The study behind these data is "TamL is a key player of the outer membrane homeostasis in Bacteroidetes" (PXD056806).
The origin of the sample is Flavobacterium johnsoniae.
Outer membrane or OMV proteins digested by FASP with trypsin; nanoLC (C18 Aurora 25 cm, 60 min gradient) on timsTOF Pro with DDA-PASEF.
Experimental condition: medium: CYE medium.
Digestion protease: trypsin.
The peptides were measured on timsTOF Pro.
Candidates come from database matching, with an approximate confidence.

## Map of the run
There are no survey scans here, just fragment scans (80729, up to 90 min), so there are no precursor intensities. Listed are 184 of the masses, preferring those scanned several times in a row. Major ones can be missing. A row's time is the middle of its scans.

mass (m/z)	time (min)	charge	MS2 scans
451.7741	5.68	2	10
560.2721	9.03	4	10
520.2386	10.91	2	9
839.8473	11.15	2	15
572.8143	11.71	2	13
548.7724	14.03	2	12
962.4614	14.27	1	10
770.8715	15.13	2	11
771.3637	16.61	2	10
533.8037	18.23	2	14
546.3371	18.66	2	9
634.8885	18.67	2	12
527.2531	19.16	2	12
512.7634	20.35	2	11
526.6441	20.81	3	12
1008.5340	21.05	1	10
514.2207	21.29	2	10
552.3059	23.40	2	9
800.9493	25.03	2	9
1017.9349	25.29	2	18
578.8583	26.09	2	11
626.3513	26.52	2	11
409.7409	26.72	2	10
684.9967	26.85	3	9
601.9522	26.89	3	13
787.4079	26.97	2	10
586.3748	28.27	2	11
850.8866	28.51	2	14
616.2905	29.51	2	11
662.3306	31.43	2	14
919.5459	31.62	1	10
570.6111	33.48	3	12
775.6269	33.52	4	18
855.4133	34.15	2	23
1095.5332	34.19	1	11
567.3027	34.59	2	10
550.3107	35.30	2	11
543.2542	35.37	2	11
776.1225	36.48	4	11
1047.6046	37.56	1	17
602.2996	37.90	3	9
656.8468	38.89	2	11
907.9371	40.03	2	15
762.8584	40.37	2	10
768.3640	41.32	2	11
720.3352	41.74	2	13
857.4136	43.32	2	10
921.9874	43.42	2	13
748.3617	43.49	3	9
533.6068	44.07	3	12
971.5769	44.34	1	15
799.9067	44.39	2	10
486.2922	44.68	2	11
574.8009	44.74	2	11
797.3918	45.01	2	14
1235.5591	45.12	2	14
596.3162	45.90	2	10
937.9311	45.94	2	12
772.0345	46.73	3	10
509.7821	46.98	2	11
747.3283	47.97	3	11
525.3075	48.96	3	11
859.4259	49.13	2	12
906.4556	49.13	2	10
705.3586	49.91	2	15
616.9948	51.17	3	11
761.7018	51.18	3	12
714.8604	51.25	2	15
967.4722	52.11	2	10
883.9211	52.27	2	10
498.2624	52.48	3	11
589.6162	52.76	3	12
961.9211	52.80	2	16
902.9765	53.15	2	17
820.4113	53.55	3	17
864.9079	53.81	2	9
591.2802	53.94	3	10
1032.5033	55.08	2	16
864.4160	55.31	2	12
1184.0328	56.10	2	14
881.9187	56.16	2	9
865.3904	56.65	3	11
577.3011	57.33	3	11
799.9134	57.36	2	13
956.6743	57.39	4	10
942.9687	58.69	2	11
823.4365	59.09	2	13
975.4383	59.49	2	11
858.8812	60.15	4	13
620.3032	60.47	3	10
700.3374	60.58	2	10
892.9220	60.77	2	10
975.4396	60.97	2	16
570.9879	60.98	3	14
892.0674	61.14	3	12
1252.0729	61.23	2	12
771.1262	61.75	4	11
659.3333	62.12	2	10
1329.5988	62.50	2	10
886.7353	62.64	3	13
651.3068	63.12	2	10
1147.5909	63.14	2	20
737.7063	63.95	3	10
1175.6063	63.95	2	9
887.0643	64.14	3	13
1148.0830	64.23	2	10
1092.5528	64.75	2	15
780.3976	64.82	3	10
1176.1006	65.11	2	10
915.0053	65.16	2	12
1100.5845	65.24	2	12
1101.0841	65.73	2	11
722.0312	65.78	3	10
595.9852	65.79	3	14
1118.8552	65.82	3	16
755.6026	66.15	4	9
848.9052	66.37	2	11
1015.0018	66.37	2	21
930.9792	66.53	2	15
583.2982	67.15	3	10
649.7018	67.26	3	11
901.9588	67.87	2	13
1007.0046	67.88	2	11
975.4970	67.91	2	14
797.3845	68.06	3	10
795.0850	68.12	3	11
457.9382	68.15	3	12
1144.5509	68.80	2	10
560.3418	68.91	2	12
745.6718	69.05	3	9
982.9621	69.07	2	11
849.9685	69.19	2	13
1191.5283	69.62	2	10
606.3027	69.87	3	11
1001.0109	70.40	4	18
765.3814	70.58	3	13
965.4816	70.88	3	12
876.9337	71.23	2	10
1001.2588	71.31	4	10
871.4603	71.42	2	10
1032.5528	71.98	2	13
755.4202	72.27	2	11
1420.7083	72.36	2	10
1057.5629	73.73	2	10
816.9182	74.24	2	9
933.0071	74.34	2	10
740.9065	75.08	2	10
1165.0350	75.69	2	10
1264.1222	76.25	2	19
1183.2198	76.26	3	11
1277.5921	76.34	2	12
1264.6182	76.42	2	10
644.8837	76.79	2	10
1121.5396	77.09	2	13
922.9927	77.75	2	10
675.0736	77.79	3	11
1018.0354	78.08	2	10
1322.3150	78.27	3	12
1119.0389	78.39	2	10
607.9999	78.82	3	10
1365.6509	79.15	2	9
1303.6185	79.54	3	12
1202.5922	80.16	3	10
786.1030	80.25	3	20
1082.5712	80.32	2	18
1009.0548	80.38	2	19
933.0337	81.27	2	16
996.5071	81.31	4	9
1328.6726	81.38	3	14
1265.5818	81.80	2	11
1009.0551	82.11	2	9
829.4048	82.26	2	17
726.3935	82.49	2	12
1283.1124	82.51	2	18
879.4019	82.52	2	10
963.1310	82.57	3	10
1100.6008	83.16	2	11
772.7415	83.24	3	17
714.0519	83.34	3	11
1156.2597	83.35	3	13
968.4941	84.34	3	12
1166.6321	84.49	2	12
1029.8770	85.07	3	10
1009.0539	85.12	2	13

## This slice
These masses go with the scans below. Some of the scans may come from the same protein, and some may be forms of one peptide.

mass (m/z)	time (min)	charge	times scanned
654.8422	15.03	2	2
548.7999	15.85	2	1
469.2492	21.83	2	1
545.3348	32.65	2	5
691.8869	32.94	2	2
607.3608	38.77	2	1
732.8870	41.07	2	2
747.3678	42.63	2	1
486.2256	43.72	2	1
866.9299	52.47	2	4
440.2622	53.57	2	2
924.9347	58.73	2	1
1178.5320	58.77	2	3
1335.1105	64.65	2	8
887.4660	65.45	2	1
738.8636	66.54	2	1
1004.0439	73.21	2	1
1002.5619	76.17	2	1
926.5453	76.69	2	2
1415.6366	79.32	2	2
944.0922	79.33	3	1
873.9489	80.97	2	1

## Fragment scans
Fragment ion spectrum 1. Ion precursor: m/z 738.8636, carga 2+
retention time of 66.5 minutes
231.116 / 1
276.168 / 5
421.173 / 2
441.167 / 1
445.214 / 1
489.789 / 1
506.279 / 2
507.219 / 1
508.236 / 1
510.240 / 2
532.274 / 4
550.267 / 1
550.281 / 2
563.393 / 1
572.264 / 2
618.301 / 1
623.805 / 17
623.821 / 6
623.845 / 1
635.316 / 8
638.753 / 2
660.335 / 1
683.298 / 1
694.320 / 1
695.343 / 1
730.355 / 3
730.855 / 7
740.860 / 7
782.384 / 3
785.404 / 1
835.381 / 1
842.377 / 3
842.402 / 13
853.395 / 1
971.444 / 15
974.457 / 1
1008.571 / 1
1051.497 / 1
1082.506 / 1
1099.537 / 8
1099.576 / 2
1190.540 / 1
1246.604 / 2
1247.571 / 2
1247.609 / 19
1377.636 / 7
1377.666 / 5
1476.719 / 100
Peak labels: {"532.274": "y4", "695.343": "y5", "842.402": "y6", "971.444": "y7", "1099.537": "y8", "550.281": "y8(2+)", "1246.604": "y9", "623.805": "y9(2+)", "1377.636": "y10", "231.116": "b2", "506.279": "b4", "635.316": "b5", "782.384": "b6", "1082.506": "y8-NH3", "618.301": "b5-NH3", "730.355": "parent-NH3(2+)", "1476.719": "parent"}
Top candidate: VMFKEFYDELR
Match confidence: 99%
Source protein: Endonuclease/exonuclease/phosphatase (Fjoh_0074, A5FNW0)

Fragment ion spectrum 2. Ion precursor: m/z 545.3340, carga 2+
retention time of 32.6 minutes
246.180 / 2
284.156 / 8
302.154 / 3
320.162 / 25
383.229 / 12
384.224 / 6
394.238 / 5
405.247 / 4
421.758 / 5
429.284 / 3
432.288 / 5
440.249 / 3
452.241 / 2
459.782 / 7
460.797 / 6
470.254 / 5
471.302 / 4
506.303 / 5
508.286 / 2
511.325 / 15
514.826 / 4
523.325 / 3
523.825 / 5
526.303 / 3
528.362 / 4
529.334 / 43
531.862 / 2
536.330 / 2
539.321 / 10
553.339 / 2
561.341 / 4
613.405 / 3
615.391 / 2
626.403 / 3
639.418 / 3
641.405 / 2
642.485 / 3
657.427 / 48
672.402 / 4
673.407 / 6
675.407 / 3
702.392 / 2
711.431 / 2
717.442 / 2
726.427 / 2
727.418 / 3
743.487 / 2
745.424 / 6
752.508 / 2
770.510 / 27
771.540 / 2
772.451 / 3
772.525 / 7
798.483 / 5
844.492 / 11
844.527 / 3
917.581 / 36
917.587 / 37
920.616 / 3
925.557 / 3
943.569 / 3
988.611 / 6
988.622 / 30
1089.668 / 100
Peak labels: {"246.180": "y2", "432.288": "y4", "529.334": "y5", "657.427": "y6", "770.510": "y7", "917.581": "y8", "988.622": "y9", "320.162": "b3", "561.341": "b5", "745.424": "b7", "844.492": "b8", "943.569": "b9", "511.325": "y5-H2O", "639.418": "y6-H2O", "752.508": "y7-H2O", "302.154": "b3-H2O", "727.418": "b7-H2O", "925.557": "b9-H2O", "536.330": "parent-H2O(2+)", "1089.668": "parent", "383.229": "internal-PSVV"}
Top candidate: TAFIKPSVVK
Match confidence: 99%
Source protein: Small ribosomal subunit protein bS21 (rpsU, A5FIL0)

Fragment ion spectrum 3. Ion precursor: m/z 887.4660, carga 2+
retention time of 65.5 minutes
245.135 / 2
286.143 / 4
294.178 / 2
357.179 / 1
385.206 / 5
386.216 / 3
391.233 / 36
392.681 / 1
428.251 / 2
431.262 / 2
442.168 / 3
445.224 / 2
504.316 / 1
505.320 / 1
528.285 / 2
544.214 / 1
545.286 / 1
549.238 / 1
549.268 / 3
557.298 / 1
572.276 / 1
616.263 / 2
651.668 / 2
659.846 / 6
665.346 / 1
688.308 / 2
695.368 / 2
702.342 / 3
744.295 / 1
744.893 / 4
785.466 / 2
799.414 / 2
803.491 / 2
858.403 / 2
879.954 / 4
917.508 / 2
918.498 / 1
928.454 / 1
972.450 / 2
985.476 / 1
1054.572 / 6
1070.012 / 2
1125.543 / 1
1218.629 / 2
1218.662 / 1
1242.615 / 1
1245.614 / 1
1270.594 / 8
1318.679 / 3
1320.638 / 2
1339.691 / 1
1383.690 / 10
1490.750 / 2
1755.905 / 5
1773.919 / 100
Peak labels: {"294.178": "y2", "391.233": "y3", "504.316": "y4", "917.508": "y8", "1054.572": "y9", "1318.679": "y11", "659.846": "y11(2+)", "695.368": "y12(2+)", "744.893": "y13(2+)", "286.143": "b3", "385.206": "b4", "557.298": "b6", "972.450": "b9", "1270.594": "b12", "1383.690": "b13", "785.466": "y7-NH3", "702.342": "b7-H2O", "1242.615": "a12", "1773.919": "parent", "544.214": "internal-YHDQ"}
Top candidate: DAVVATYHDQGLIPFK
Match confidence: 99%
Source protein: 4-hydroxythreonine-4-phosphate dehydrogenase (Fjoh_0649, A5FM92)

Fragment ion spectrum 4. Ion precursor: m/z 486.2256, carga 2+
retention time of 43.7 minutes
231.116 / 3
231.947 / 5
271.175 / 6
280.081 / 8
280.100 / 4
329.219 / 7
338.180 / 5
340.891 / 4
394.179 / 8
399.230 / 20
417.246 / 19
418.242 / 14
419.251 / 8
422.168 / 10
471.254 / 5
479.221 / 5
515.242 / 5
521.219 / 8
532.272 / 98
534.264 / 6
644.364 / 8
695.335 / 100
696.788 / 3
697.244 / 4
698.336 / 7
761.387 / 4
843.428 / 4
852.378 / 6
Peak labels: {"417.246": "y3", "532.272": "y4", "695.335": "y5", "271.175": "y2-NH3", "399.230": "y3-H2O", "515.242": "y4-NH3", "422.168": "b3-H2O"}
Top candidate: EFYDELR
Match confidence: 98%
Source protein: Endonuclease/exonuclease/phosphatase (Fjoh_0074, A5FNW0)

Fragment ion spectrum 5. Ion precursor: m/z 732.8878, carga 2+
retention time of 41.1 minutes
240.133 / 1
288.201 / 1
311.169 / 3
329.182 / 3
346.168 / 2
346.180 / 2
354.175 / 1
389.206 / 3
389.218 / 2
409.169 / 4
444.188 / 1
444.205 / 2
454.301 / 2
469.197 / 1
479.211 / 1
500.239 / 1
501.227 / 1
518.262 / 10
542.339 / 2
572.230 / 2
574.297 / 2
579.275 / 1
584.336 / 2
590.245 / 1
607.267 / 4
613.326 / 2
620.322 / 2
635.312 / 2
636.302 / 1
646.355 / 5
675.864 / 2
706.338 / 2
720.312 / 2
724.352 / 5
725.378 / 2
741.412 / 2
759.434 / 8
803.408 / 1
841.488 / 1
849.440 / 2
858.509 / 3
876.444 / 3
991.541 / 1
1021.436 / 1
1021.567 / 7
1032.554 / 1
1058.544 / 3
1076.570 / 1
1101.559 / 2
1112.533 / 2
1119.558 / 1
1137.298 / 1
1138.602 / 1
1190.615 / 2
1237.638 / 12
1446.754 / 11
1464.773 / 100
Peak labels: {"389.218": "y3", "518.262": "y4", "646.355": "y5", "759.434": "y6", "858.509": "y7", "1021.567": "y8", "1237.638": "y10", "675.864": "y11(2+)", "329.182": "b3", "444.205": "b4", "607.267": "b5", "706.338": "b6", "1076.570": "b9", "1190.615": "b10", "500.239": "y4-H2O", "501.227": "y4-NH3", "741.412": "y6-H2O", "841.488": "y7-NH3", "1119.558": "y9-NH3", "311.169": "b3-H2O", "590.245": "b5-NH3", "1058.544": "b9-H2O", "579.275": "a5", "1464.773": "parent", "479.211": "internal-TDYV"}
Top candidate: NLTDYVIKENQK
Match confidence: 99%
Source protein: DUF3078 domain-containing protein (SAMN05444388_103245, A0A1M5KWT1)

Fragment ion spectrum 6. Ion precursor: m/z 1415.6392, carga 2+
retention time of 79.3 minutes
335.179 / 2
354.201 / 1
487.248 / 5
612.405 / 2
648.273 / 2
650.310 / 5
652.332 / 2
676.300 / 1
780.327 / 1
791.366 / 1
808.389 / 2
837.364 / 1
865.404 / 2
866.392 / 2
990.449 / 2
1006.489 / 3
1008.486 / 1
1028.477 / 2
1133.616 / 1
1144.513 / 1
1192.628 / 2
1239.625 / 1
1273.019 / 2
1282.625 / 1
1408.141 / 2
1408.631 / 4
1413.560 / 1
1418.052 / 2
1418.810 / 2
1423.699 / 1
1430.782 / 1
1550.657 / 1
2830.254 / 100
Peak labels: {"487.248": "y5", "650.310": "y6", "808.389": "y8", "1006.489": "y10", "865.404": "b8", "1028.477": "b9", "791.366": "y8-NH3"}
Top candidate: SDTFDVVTYNMEFFGAPTSAYGPADK
Match confidence: 60%
Source protein: Endonuclease/exonuclease/phosphatase (Fjoh_0074, A5FNW0), if the peptide is right

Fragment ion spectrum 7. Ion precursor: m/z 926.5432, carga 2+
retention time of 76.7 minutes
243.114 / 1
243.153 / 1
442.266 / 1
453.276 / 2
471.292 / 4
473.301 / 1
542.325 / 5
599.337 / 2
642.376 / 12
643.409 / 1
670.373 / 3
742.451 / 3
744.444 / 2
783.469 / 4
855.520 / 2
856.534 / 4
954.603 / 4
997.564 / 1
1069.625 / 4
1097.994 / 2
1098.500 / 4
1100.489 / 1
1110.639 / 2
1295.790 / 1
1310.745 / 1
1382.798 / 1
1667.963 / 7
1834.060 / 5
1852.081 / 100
Peak labels: {"471.292": "y4", "542.325": "y5", "742.451": "y7", "855.520": "y8", "954.603": "y9", "1069.625": "y10", "1295.790": "y12", "1667.963": "y15", "442.266": "b4", "670.373": "b6", "783.469": "b7", "997.564": "b9", "1110.639": "b10", "1310.745": "b12", "1852.081": "parent"}
Top candidate: ALKEDLIDVLVTAPINK
Match confidence: 99%
Source protein: 4-hydroxythreonine-4-phosphate dehydrogenase (Fjoh_0649, A5FM92)

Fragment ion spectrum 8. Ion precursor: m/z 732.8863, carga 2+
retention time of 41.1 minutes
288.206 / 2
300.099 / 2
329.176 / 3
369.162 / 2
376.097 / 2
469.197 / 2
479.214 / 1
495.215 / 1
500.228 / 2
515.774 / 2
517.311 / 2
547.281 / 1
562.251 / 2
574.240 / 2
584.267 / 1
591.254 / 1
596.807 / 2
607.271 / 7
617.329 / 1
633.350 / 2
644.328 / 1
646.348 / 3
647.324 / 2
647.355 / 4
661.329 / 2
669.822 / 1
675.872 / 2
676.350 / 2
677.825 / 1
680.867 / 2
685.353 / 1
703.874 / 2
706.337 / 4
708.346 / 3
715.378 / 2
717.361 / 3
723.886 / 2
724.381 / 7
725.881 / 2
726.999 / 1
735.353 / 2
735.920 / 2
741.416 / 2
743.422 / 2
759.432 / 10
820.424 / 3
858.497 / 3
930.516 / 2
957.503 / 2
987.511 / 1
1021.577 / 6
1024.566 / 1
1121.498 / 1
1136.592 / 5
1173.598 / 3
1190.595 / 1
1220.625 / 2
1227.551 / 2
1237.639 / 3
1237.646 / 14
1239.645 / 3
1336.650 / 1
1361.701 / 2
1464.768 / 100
Same precursor as scan 5 and at about the same time. Shared peaks include that scan's b6, b10, y5, y6, y7, y8, y10 and y11(2+).
Peak labels: {"646.348": "y5", "759.432": "y6", "858.497": "y7", "1021.577": "y8", "1136.592": "y9", "1237.639": "y10", "675.872": "y11(2+)", "329.176": "b3", "607.271": "b5", "706.337": "b6", "1190.595": "b10", "741.416": "y6-H2O", "1220.625": "y10-NH3", "723.886": "parent-H2O(2+)", "724.381": "parent-NH3(2+)", "1464.768": "parent", "479.214": "internal-TDYV"}
Top candidate: NLTDYVIKENQK
Match confidence: 99%
Source protein: DUF3078 domain-containing protein (SAMN05444388_103245, A0A1M5KWT1)

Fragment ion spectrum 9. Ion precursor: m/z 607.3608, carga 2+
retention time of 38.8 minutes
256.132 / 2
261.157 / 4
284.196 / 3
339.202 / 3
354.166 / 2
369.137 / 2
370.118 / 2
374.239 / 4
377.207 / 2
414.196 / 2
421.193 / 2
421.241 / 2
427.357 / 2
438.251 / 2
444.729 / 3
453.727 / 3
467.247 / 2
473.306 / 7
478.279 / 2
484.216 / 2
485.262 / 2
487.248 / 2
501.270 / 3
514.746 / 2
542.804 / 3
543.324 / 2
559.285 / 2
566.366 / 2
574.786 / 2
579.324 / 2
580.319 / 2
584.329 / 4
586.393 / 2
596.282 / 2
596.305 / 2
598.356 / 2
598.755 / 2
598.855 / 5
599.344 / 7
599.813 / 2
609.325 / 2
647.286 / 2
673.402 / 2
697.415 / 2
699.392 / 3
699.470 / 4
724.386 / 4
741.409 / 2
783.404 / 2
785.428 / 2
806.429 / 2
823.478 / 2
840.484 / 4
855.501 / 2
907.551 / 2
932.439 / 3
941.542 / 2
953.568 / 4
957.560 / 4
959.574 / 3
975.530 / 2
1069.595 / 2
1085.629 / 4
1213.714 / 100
Peak labels: {"261.157": "y2", "374.239": "y3", "473.306": "y4", "586.393": "y5", "699.470": "y6", "957.560": "y8", "1085.629": "y9", "543.324": "y9(2+)", "741.409": "b6", "840.484": "b7", "953.568": "b8", "724.386": "b6-NH3", "598.356": "parent-H2O(2+)", "598.855": "parent-NH3(2+)", "1213.714": "parent"}
Top candidate: KQEELLVLNK
Match confidence: 99%
Source protein: Outer membrane protein TolC (SAMN05444388_101684, A0A1M5H402)

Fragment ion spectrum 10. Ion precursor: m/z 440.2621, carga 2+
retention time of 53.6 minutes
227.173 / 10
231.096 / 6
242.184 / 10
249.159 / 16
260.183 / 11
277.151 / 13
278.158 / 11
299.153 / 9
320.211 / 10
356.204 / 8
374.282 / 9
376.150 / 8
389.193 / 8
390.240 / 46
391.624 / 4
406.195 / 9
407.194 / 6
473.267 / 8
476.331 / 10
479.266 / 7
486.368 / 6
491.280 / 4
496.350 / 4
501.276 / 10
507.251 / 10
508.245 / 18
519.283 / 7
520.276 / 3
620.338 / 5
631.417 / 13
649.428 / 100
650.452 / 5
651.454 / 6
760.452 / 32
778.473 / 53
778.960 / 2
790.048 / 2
Peak labels: {"486.368": "y4", "649.428": "y5", "778.473": "y6", "231.096": "b2", "507.251": "b4", "620.338": "b5", "760.452": "y6-H2O", "376.150": "b3-H2O", "390.240": "internal-YLL", "519.283": "internal-EYLL"}
Top candidate: TEYLLLK
Match confidence: 98%
Source protein: Outer membrane protein TolC (SAMN05444388_101684, A0A1M5H402)

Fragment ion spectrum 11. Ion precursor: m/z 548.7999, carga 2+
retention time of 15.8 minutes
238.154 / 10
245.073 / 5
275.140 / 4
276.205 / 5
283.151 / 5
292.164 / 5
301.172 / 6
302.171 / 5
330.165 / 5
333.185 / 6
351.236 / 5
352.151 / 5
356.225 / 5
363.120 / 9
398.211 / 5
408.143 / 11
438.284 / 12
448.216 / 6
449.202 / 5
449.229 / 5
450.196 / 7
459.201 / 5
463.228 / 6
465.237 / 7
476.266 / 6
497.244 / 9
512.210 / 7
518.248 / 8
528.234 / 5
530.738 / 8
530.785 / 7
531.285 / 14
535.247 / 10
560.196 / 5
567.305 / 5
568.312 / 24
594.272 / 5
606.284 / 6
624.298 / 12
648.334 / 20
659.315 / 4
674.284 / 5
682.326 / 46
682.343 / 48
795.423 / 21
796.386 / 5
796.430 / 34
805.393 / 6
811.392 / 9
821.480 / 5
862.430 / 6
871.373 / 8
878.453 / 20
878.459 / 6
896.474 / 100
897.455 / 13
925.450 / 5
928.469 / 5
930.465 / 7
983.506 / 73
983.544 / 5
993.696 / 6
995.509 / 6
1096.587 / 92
Peak labels: {"567.305": "y4", "682.343": "y5", "795.423": "y6", "398.211": "y6(2+)", "896.474": "y7", "983.506": "y8", "302.171": "b3", "659.315": "b6", "878.459": "y7-H2O", "1096.587": "parent", "330.165": "internal-TID"}
Top candidate: LSTIDEYKK
Match confidence: 99%
Source protein: DUF3078 domain-containing protein (SAMN05444388_103245, A0A1M5KWT1)

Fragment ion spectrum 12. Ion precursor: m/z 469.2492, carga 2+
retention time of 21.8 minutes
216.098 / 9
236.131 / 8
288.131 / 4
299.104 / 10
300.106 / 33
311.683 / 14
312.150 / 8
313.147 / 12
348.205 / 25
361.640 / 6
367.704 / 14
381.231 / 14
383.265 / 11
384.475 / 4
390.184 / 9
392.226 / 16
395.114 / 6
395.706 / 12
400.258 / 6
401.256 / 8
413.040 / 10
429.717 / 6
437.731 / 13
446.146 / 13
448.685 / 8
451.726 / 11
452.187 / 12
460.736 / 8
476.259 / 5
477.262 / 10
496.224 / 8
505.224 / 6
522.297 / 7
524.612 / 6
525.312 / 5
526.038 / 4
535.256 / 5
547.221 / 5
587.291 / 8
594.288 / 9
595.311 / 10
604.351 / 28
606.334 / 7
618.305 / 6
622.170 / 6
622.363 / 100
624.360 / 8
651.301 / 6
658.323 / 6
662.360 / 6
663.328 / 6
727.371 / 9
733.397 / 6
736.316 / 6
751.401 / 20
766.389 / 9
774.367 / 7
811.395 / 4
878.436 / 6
Peak labels: {"525.312": "y4", "622.363": "y5", "311.683": "y5(2+)", "751.401": "y6", "663.328": "b5", "733.397": "y6-H2O", "774.367": "b6-NH3", "288.131": "a2", "460.736": "parent-NH3(2+)", "476.259": "internal-PHLQ"}
Top candidate: WEPHLQK
Match confidence: 98%
Source protein: Hemoglobin (SAMN05444388_11389, A0A1M5UBQ5) (or a close relative)

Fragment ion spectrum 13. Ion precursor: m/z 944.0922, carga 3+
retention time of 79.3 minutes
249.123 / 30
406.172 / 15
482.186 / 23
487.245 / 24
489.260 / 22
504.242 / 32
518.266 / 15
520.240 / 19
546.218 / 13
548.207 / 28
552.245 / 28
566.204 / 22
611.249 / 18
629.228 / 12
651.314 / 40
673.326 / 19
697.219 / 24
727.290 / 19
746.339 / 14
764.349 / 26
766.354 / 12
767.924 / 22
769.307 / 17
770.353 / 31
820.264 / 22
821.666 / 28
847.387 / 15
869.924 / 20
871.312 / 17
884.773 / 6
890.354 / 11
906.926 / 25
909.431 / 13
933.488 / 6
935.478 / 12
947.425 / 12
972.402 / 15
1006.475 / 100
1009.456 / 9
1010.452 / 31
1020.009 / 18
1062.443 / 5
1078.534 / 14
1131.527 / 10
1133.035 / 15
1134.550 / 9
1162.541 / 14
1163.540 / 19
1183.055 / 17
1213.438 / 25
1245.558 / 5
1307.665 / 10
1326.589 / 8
Peak labels: {"487.245": "y5", "909.431": "y9", "1006.475": "y10", "1134.550": "y12", "1133.035": "y21(2+)", "566.204": "b5", "764.349": "b7", "770.353": "y15-H2O(2+)", "548.207": "b5-H2O", "746.339": "b7-H2O", "847.387": "b8-H2O", "1010.452": "b9-H2O", "520.240": "internal-PTSAY"}
Top candidate: SDTFDVVTYNMEFFGAPTSAYGPADK
Match confidence: 60%
Source protein: Endonuclease/exonuclease/phosphatase (Fjoh_0074, A5FNW0), if the peptide is right

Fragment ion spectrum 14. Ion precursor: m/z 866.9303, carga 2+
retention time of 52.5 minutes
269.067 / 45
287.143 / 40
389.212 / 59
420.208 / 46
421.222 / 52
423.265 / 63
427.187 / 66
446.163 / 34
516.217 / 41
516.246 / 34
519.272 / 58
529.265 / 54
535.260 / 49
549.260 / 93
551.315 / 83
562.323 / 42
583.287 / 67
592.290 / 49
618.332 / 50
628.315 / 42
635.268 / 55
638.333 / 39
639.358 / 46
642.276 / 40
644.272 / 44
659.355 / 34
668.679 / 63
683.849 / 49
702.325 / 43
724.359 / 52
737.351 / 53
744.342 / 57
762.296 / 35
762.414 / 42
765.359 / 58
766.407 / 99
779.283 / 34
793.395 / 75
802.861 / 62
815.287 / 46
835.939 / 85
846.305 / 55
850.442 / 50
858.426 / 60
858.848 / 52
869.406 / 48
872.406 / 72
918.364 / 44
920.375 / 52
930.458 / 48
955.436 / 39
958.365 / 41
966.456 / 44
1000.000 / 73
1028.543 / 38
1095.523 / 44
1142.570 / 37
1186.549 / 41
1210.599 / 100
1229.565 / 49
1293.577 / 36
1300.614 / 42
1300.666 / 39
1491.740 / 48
Peak labels: {"423.265": "y3", "551.315": "y4", "766.407": "y6", "1028.543": "y8", "1142.570": "y9", "1300.666": "y11", "793.395": "y14(2+)", "1095.523": "b10", "516.246": "b5-H2O", "1293.577": "b12-NH3", "858.426": "parent-NH3(2+)"}
Top candidate: FPTSTGNYVQSQYIK
Match confidence: 99%
Source protein: Endonuclease/exonuclease/phosphatase (Fjoh_0074, A5FNW0)

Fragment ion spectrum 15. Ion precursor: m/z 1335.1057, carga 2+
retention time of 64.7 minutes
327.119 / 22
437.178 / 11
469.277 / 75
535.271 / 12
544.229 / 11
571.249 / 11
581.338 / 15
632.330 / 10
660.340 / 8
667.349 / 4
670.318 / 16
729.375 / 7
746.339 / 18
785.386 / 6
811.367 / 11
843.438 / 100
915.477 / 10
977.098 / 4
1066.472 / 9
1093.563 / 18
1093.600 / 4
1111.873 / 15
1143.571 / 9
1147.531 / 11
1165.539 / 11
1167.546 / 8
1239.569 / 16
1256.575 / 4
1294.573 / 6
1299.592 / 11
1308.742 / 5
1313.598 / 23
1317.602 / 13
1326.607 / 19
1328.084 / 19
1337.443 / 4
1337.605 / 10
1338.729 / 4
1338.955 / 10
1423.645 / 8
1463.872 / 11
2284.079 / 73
Peak labels: {"469.277": "y4", "632.330": "y5", "843.438": "y7", "1256.575": "y11", "660.340": "b6", "1239.569": "y11-NH3", "670.318": "y12-H2O(2+)", "1165.539": "b10-H2O", "1294.573": "b11-H2O", "1326.607": "parent-NH3(2+)"}
Top candidate: VVSTSWSYSWETNPSDPNYPPQK
Match confidence: 60%
Source protein: Endonuclease/exonuclease/phosphatase (Fjoh_0074, A5FNW0), if the peptide is right

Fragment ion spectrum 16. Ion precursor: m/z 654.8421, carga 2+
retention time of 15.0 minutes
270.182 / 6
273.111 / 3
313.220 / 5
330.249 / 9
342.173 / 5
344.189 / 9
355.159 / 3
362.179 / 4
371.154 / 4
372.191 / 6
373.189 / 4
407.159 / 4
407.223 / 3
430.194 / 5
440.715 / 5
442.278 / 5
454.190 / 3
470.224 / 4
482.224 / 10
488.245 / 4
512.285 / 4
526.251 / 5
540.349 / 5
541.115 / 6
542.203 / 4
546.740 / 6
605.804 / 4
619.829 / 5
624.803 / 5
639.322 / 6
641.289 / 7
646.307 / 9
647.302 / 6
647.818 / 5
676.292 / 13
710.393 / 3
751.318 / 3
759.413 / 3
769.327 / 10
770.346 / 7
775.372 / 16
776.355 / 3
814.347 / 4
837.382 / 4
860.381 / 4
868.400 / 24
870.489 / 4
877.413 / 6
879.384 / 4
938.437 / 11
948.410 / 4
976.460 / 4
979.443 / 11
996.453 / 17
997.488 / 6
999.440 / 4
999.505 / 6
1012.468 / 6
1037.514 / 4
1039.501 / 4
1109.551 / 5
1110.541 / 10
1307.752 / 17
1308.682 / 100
Peak labels: {"526.251": "y4", "769.327": "y6", "868.400": "y7", "996.453": "y8", "1109.551": "y9", "313.220": "b3", "540.349": "b5", "999.505": "b9", "751.318": "y6-H2O", "979.443": "y8-NH3"}
Top candidate: AKLQVENSEYK
Match confidence: 99%
Source protein: Outer membrane protein TolC (SAMN05444388_101684, A0A1M5H402)

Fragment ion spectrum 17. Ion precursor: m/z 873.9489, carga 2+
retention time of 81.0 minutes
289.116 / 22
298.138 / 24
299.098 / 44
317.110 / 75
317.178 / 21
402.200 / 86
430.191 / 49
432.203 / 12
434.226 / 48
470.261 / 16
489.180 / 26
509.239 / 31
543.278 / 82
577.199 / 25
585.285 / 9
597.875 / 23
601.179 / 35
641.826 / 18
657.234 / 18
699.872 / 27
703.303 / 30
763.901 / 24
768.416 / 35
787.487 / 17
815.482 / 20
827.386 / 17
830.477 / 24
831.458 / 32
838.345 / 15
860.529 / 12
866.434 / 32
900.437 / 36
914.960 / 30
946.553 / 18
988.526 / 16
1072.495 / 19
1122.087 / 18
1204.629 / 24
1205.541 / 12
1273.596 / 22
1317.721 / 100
Peak labels: {"830.477": "y7", "1204.629": "y10", "1317.721": "y11", "317.110": "b3", "430.191": "b4", "543.278": "b5", "703.303": "b6", "1273.596": "b11", "763.901": "y13-H2O(2+)", "299.098": "b3-H2O", "289.116": "a3", "402.200": "a4", "470.261": "internal-LNIE"}
Top candidate: DSNILC(+57.02)TLNIEDLVK
Match confidence: 90%
Source protein: Cl-channel, voltage-gated family protein (Fjoh_4402, A5FBK4)

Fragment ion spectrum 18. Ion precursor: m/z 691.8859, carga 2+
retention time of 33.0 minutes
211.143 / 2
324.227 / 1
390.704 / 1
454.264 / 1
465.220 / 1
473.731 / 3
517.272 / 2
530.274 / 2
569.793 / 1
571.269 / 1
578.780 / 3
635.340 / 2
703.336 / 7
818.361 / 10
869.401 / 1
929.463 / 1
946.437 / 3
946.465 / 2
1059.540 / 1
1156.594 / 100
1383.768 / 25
Peak labels: {"517.272": "y4", "703.336": "y6", "818.361": "y7", "946.465": "y8", "473.731": "y8(2+)", "1059.540": "y9", "530.274": "y9(2+)", "1156.594": "y10", "635.340": "y11(2+)", "324.227": "b3", "465.220": "y8-NH3(2+)", "569.793": "y10-H2O(2+)", "211.143": "internal-IP", "454.264": "internal-PIKD"}
Top candidate: IIPIKDGENIDR
Match confidence: 99%
Source protein: Small ribosomal subunit protein bS21 (rpsU, A5FIL0)

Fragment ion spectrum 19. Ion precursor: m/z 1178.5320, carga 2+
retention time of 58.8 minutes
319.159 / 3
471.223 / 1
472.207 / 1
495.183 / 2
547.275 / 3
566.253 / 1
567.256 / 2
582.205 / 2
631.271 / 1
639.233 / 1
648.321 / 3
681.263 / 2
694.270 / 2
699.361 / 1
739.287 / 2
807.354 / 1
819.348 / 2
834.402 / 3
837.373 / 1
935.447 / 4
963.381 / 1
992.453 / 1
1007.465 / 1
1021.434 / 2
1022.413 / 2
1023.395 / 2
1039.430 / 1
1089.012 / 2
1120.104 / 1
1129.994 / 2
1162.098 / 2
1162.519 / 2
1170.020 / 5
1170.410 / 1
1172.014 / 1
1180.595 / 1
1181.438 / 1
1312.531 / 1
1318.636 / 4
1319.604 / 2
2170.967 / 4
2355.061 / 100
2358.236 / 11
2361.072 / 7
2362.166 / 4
Peak labels: {"319.159": "y3", "547.275": "y5", "648.321": "y6", "834.402": "y7", "935.447": "y8", "1318.636": "y12", "566.253": "b5", "681.263": "b6", "837.373": "b8", "819.348": "b8-H2O", "1170.020": "parent-NH3(2+)"}
Top candidate: VSTDYDGVSNPNTATWTDIDGK
Match confidence: 90%
Source protein: Endonuclease/exonuclease/phosphatase (Fjoh_0074, A5FNW0)

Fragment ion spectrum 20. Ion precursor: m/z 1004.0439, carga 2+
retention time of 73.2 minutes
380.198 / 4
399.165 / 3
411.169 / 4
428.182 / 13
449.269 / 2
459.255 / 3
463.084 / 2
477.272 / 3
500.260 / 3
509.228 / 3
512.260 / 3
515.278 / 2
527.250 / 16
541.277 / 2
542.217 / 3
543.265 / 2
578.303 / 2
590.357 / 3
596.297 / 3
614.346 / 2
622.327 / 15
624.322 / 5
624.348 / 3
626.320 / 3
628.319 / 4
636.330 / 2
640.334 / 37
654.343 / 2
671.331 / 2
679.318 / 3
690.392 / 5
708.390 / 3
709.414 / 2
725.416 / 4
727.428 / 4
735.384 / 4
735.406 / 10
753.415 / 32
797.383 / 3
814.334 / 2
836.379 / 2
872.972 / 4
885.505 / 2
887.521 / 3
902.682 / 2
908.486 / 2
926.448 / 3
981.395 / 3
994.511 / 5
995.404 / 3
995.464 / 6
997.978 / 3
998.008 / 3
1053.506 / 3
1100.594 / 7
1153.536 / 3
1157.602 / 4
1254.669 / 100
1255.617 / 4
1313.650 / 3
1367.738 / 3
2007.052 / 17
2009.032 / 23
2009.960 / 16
Peak labels: {"885.505": "y8", "1100.594": "y11", "1157.602": "y12", "1254.669": "y13", "1367.738": "y14", "428.182": "b3", "527.250": "b4", "640.334": "b5", "753.415": "b6", "622.327": "b5-H2O", "735.406": "b6-H2O"}
Top candidate: TYYVLLPGGSAEPTVAQIK
Match confidence: 90%
Source protein: Endonuclease/exonuclease/phosphatase (Fjoh_0074, A5FNW0)

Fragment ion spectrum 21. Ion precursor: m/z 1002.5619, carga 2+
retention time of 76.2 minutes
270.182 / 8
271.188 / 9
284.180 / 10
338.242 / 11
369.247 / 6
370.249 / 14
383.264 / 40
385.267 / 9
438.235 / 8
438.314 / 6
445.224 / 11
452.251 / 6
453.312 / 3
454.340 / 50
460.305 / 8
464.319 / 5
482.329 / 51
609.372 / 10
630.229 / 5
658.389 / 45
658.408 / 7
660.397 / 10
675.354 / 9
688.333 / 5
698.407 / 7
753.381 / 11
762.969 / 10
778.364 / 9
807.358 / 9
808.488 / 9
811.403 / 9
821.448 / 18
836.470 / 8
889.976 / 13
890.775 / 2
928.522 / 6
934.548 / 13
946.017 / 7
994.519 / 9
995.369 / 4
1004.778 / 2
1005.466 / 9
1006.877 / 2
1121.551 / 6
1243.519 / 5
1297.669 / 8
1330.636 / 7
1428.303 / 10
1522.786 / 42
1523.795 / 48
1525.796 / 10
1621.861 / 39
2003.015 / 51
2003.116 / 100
Peak labels: {"658.389": "y6", "821.448": "y7", "934.548": "y8", "1297.669": "y11", "1522.786": "y13", "1621.861": "y14", "946.017": "y17(2+)", "383.264": "b4", "482.329": "b5", "753.381": "y13-NH3(2+)", "464.319": "b5-H2O", "454.340": "a5", "270.182": "internal-IGV", "369.247": "internal-IGVV", "1523.795": "y13 iso1"}
Top candidate: IIGVVPQEYALYPTLTAR
Match confidence: 90%
Source protein: ABC transporter related, ATPase component (Fjoh_1096, A5FKZ0)

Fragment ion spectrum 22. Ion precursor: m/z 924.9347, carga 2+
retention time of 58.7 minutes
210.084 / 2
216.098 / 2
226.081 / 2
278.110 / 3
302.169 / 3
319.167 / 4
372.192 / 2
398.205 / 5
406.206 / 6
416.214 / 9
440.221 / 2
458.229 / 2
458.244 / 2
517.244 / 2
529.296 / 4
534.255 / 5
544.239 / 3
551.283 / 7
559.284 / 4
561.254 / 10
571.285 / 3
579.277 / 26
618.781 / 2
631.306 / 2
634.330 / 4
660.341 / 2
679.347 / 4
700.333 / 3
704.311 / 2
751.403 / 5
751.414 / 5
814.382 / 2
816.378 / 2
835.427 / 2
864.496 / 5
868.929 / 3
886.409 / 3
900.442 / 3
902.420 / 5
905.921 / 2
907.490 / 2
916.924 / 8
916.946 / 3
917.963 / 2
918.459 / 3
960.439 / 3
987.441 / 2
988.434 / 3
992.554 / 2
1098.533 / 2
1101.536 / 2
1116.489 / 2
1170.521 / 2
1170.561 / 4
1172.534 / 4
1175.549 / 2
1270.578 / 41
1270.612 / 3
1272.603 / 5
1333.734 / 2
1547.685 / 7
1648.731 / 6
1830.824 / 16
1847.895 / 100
Peak labels: {"319.167": "y3", "406.206": "y4", "700.333": "y6", "814.382": "y7", "1270.578": "y12", "1547.685": "y14", "1648.731": "y15", "302.169": "b3", "416.214": "b4", "579.277": "b5", "398.205": "b4-H2O", "816.378": "b8-H2O", "551.283": "a5"}
Top candidate: SLTNYPGTNSNFFSSGR
Match confidence: 99%
Source protein: Endonuclease/exonuclease/phosphatase (Fjoh_0074, A5FNW0)

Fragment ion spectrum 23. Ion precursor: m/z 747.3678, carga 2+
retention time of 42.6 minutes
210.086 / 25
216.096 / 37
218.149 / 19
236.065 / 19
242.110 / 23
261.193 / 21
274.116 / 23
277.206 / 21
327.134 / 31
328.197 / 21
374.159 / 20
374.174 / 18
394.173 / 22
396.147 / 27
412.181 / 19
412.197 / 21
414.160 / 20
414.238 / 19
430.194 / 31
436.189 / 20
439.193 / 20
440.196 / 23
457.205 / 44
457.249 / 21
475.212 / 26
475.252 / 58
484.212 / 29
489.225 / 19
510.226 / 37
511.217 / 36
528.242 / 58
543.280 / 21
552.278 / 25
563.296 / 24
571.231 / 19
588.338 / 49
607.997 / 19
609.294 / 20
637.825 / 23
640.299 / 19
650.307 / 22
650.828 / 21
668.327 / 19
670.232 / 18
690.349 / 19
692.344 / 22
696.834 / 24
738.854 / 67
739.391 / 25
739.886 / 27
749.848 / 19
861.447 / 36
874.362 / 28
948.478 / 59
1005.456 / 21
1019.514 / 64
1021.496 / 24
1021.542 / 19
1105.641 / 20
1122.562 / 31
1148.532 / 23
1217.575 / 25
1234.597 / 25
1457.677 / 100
Peak labels: {"218.149": "y2", "475.252": "y4", "588.338": "y5", "861.447": "y7", "948.478": "y8", "1019.514": "y9", "1234.597": "y11", "668.327": "y12(2+)", "374.174": "b4", "475.212": "b5", "1148.532": "b11", "328.197": "y3-H2O", "457.249": "y4-H2O", "552.278": "y10-NH3(2+)", "1217.575": "y11-NH3", "609.294": "y11-NH3(2+)", "242.110": "b3-H2O", "457.205": "b5-H2O", "528.242": "b6-H2O", "738.854": "parent-NH3(2+)"}
Top candidate: GTTNTASC(+57.02)LLEQAK
Match confidence: 99%
Source protein: Outer membrane transport energization protein TonB (SAMN05444388_103444, A0A1M5LF65)

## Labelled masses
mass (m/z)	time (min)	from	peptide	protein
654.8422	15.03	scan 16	AKLQVENSEYK	Outer membrane protein TolC (A0A1M5H402)
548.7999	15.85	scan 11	LSTIDEYKK	DUF3078 domain-containing protein (A0A1M5KWT1)
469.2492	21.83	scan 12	WEPHLQK	Hemoglobin (A0A1M5UBQ5) (or a close relative)
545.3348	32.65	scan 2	TAFIKPSVVK	rpsU
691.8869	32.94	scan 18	IIPIKDGENIDR	rpsU
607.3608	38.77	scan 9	KQEELLVLNK	Outer membrane protein TolC (A0A1M5H402)
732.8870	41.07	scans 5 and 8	NLTDYVIKENQK	DUF3078 domain-containing protein (A0A1M5KWT1)
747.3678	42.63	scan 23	GTTNTASC(+57.02)LLEQAK	Outer membrane transport energization protein TonB (A0A1M5LF65)
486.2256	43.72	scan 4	EFYDELR	Endonuclease/exonuclease/phosphatase (A5FNW0)
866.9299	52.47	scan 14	FPTSTGNYVQSQYIK	Endonuclease/exonuclease/phosphatase (A5FNW0)
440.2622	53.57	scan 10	TEYLLLK	Outer membrane protein TolC (A0A1M5H402)
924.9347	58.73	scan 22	SLTNYPGTNSNFFSSGR	Endonuclease/exonuclease/phosphatase (A5FNW0)
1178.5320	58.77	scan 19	VSTDYDGVSNPNTATWTDIDGK	Endonuclease/exonuclease/phosphatase (A5FNW0)
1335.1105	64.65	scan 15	VVSTSWSYSWETNPSDPNYPPQK (uncertain)	Endonuclease/exonuclease/phosphatase (A5FNW0), if the peptide is right
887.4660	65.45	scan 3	DAVVATYHDQGLIPFK	4-hydroxythreonine-4-phosphate dehydrogenase (A5FM92)
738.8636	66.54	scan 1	VMFKEFYDELR	Endonuclease/exonuclease/phosphatase (A5FNW0)
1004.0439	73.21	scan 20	TYYVLLPGGSAEPTVAQIK	Endonuclease/exonuclease/phosphatase (A5FNW0)
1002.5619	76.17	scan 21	IIGVVPQEYALYPTLTAR	ABC transporter related, ATPase component (A5FKZ0)
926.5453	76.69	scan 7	ALKEDLIDVLVTAPINK	4-hydroxythreonine-4-phosphate dehydrogenase (A5FM92)
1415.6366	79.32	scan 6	SDTFDVVTYNMEFFGAPTSAYGPADK (uncertain)	Endonuclease/exonuclease/phosphatase (A5FNW0), if the peptide is right
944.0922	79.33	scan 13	SDTFDVVTYNMEFFGAPTSAYGPADK (uncertain)	Endonuclease/exonuclease/phosphatase (A5FNW0), if the peptide is right
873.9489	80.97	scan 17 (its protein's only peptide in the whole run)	DSNILC(+57.02)TLNIEDLVK	Cl-channel, voltage-gated family protein (A5FBK4) (rests on one peptide)

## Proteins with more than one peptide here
- Scans 1, 4, 14, 19, 20 and 22: 6 peptides of Endonuclease/exonuclease/phosphatase (Fjoh_0074, A5FNW0). These scans cover residues 263-281, 550-586, 844-854 and 859-875 of its 1133 residues. Scans 6, 13 and 15 may belong here too.
- Scans 2 and 18: 2 peptides of Small ribosomal subunit protein bS21 (rpsU, A5FIL0). These scans cover residues 3-14 and 36-45 of its 64 residues.
- Scans 3 and 7: 2 peptides of 4-hydroxythreonine-4-phosphate dehydrogenase (Fjoh_0649, A5FM92). These scans cover residues 111-127 and 262-277 of its 349 residues.
- Scans 5, 8 and 11: 2 peptides of DUF3078 domain-containing protein (SAMN05444388_103245, A0A1M5KWT1). These scans cover residues 90-101 and 188-196 of its 369 residues.
- Scans 9, 10 and 16: 3 peptides of Outer membrane protein TolC (SAMN05444388_101684, A0A1M5H402). These scans cover residues 42-52 and 256-272 of its 444 residues.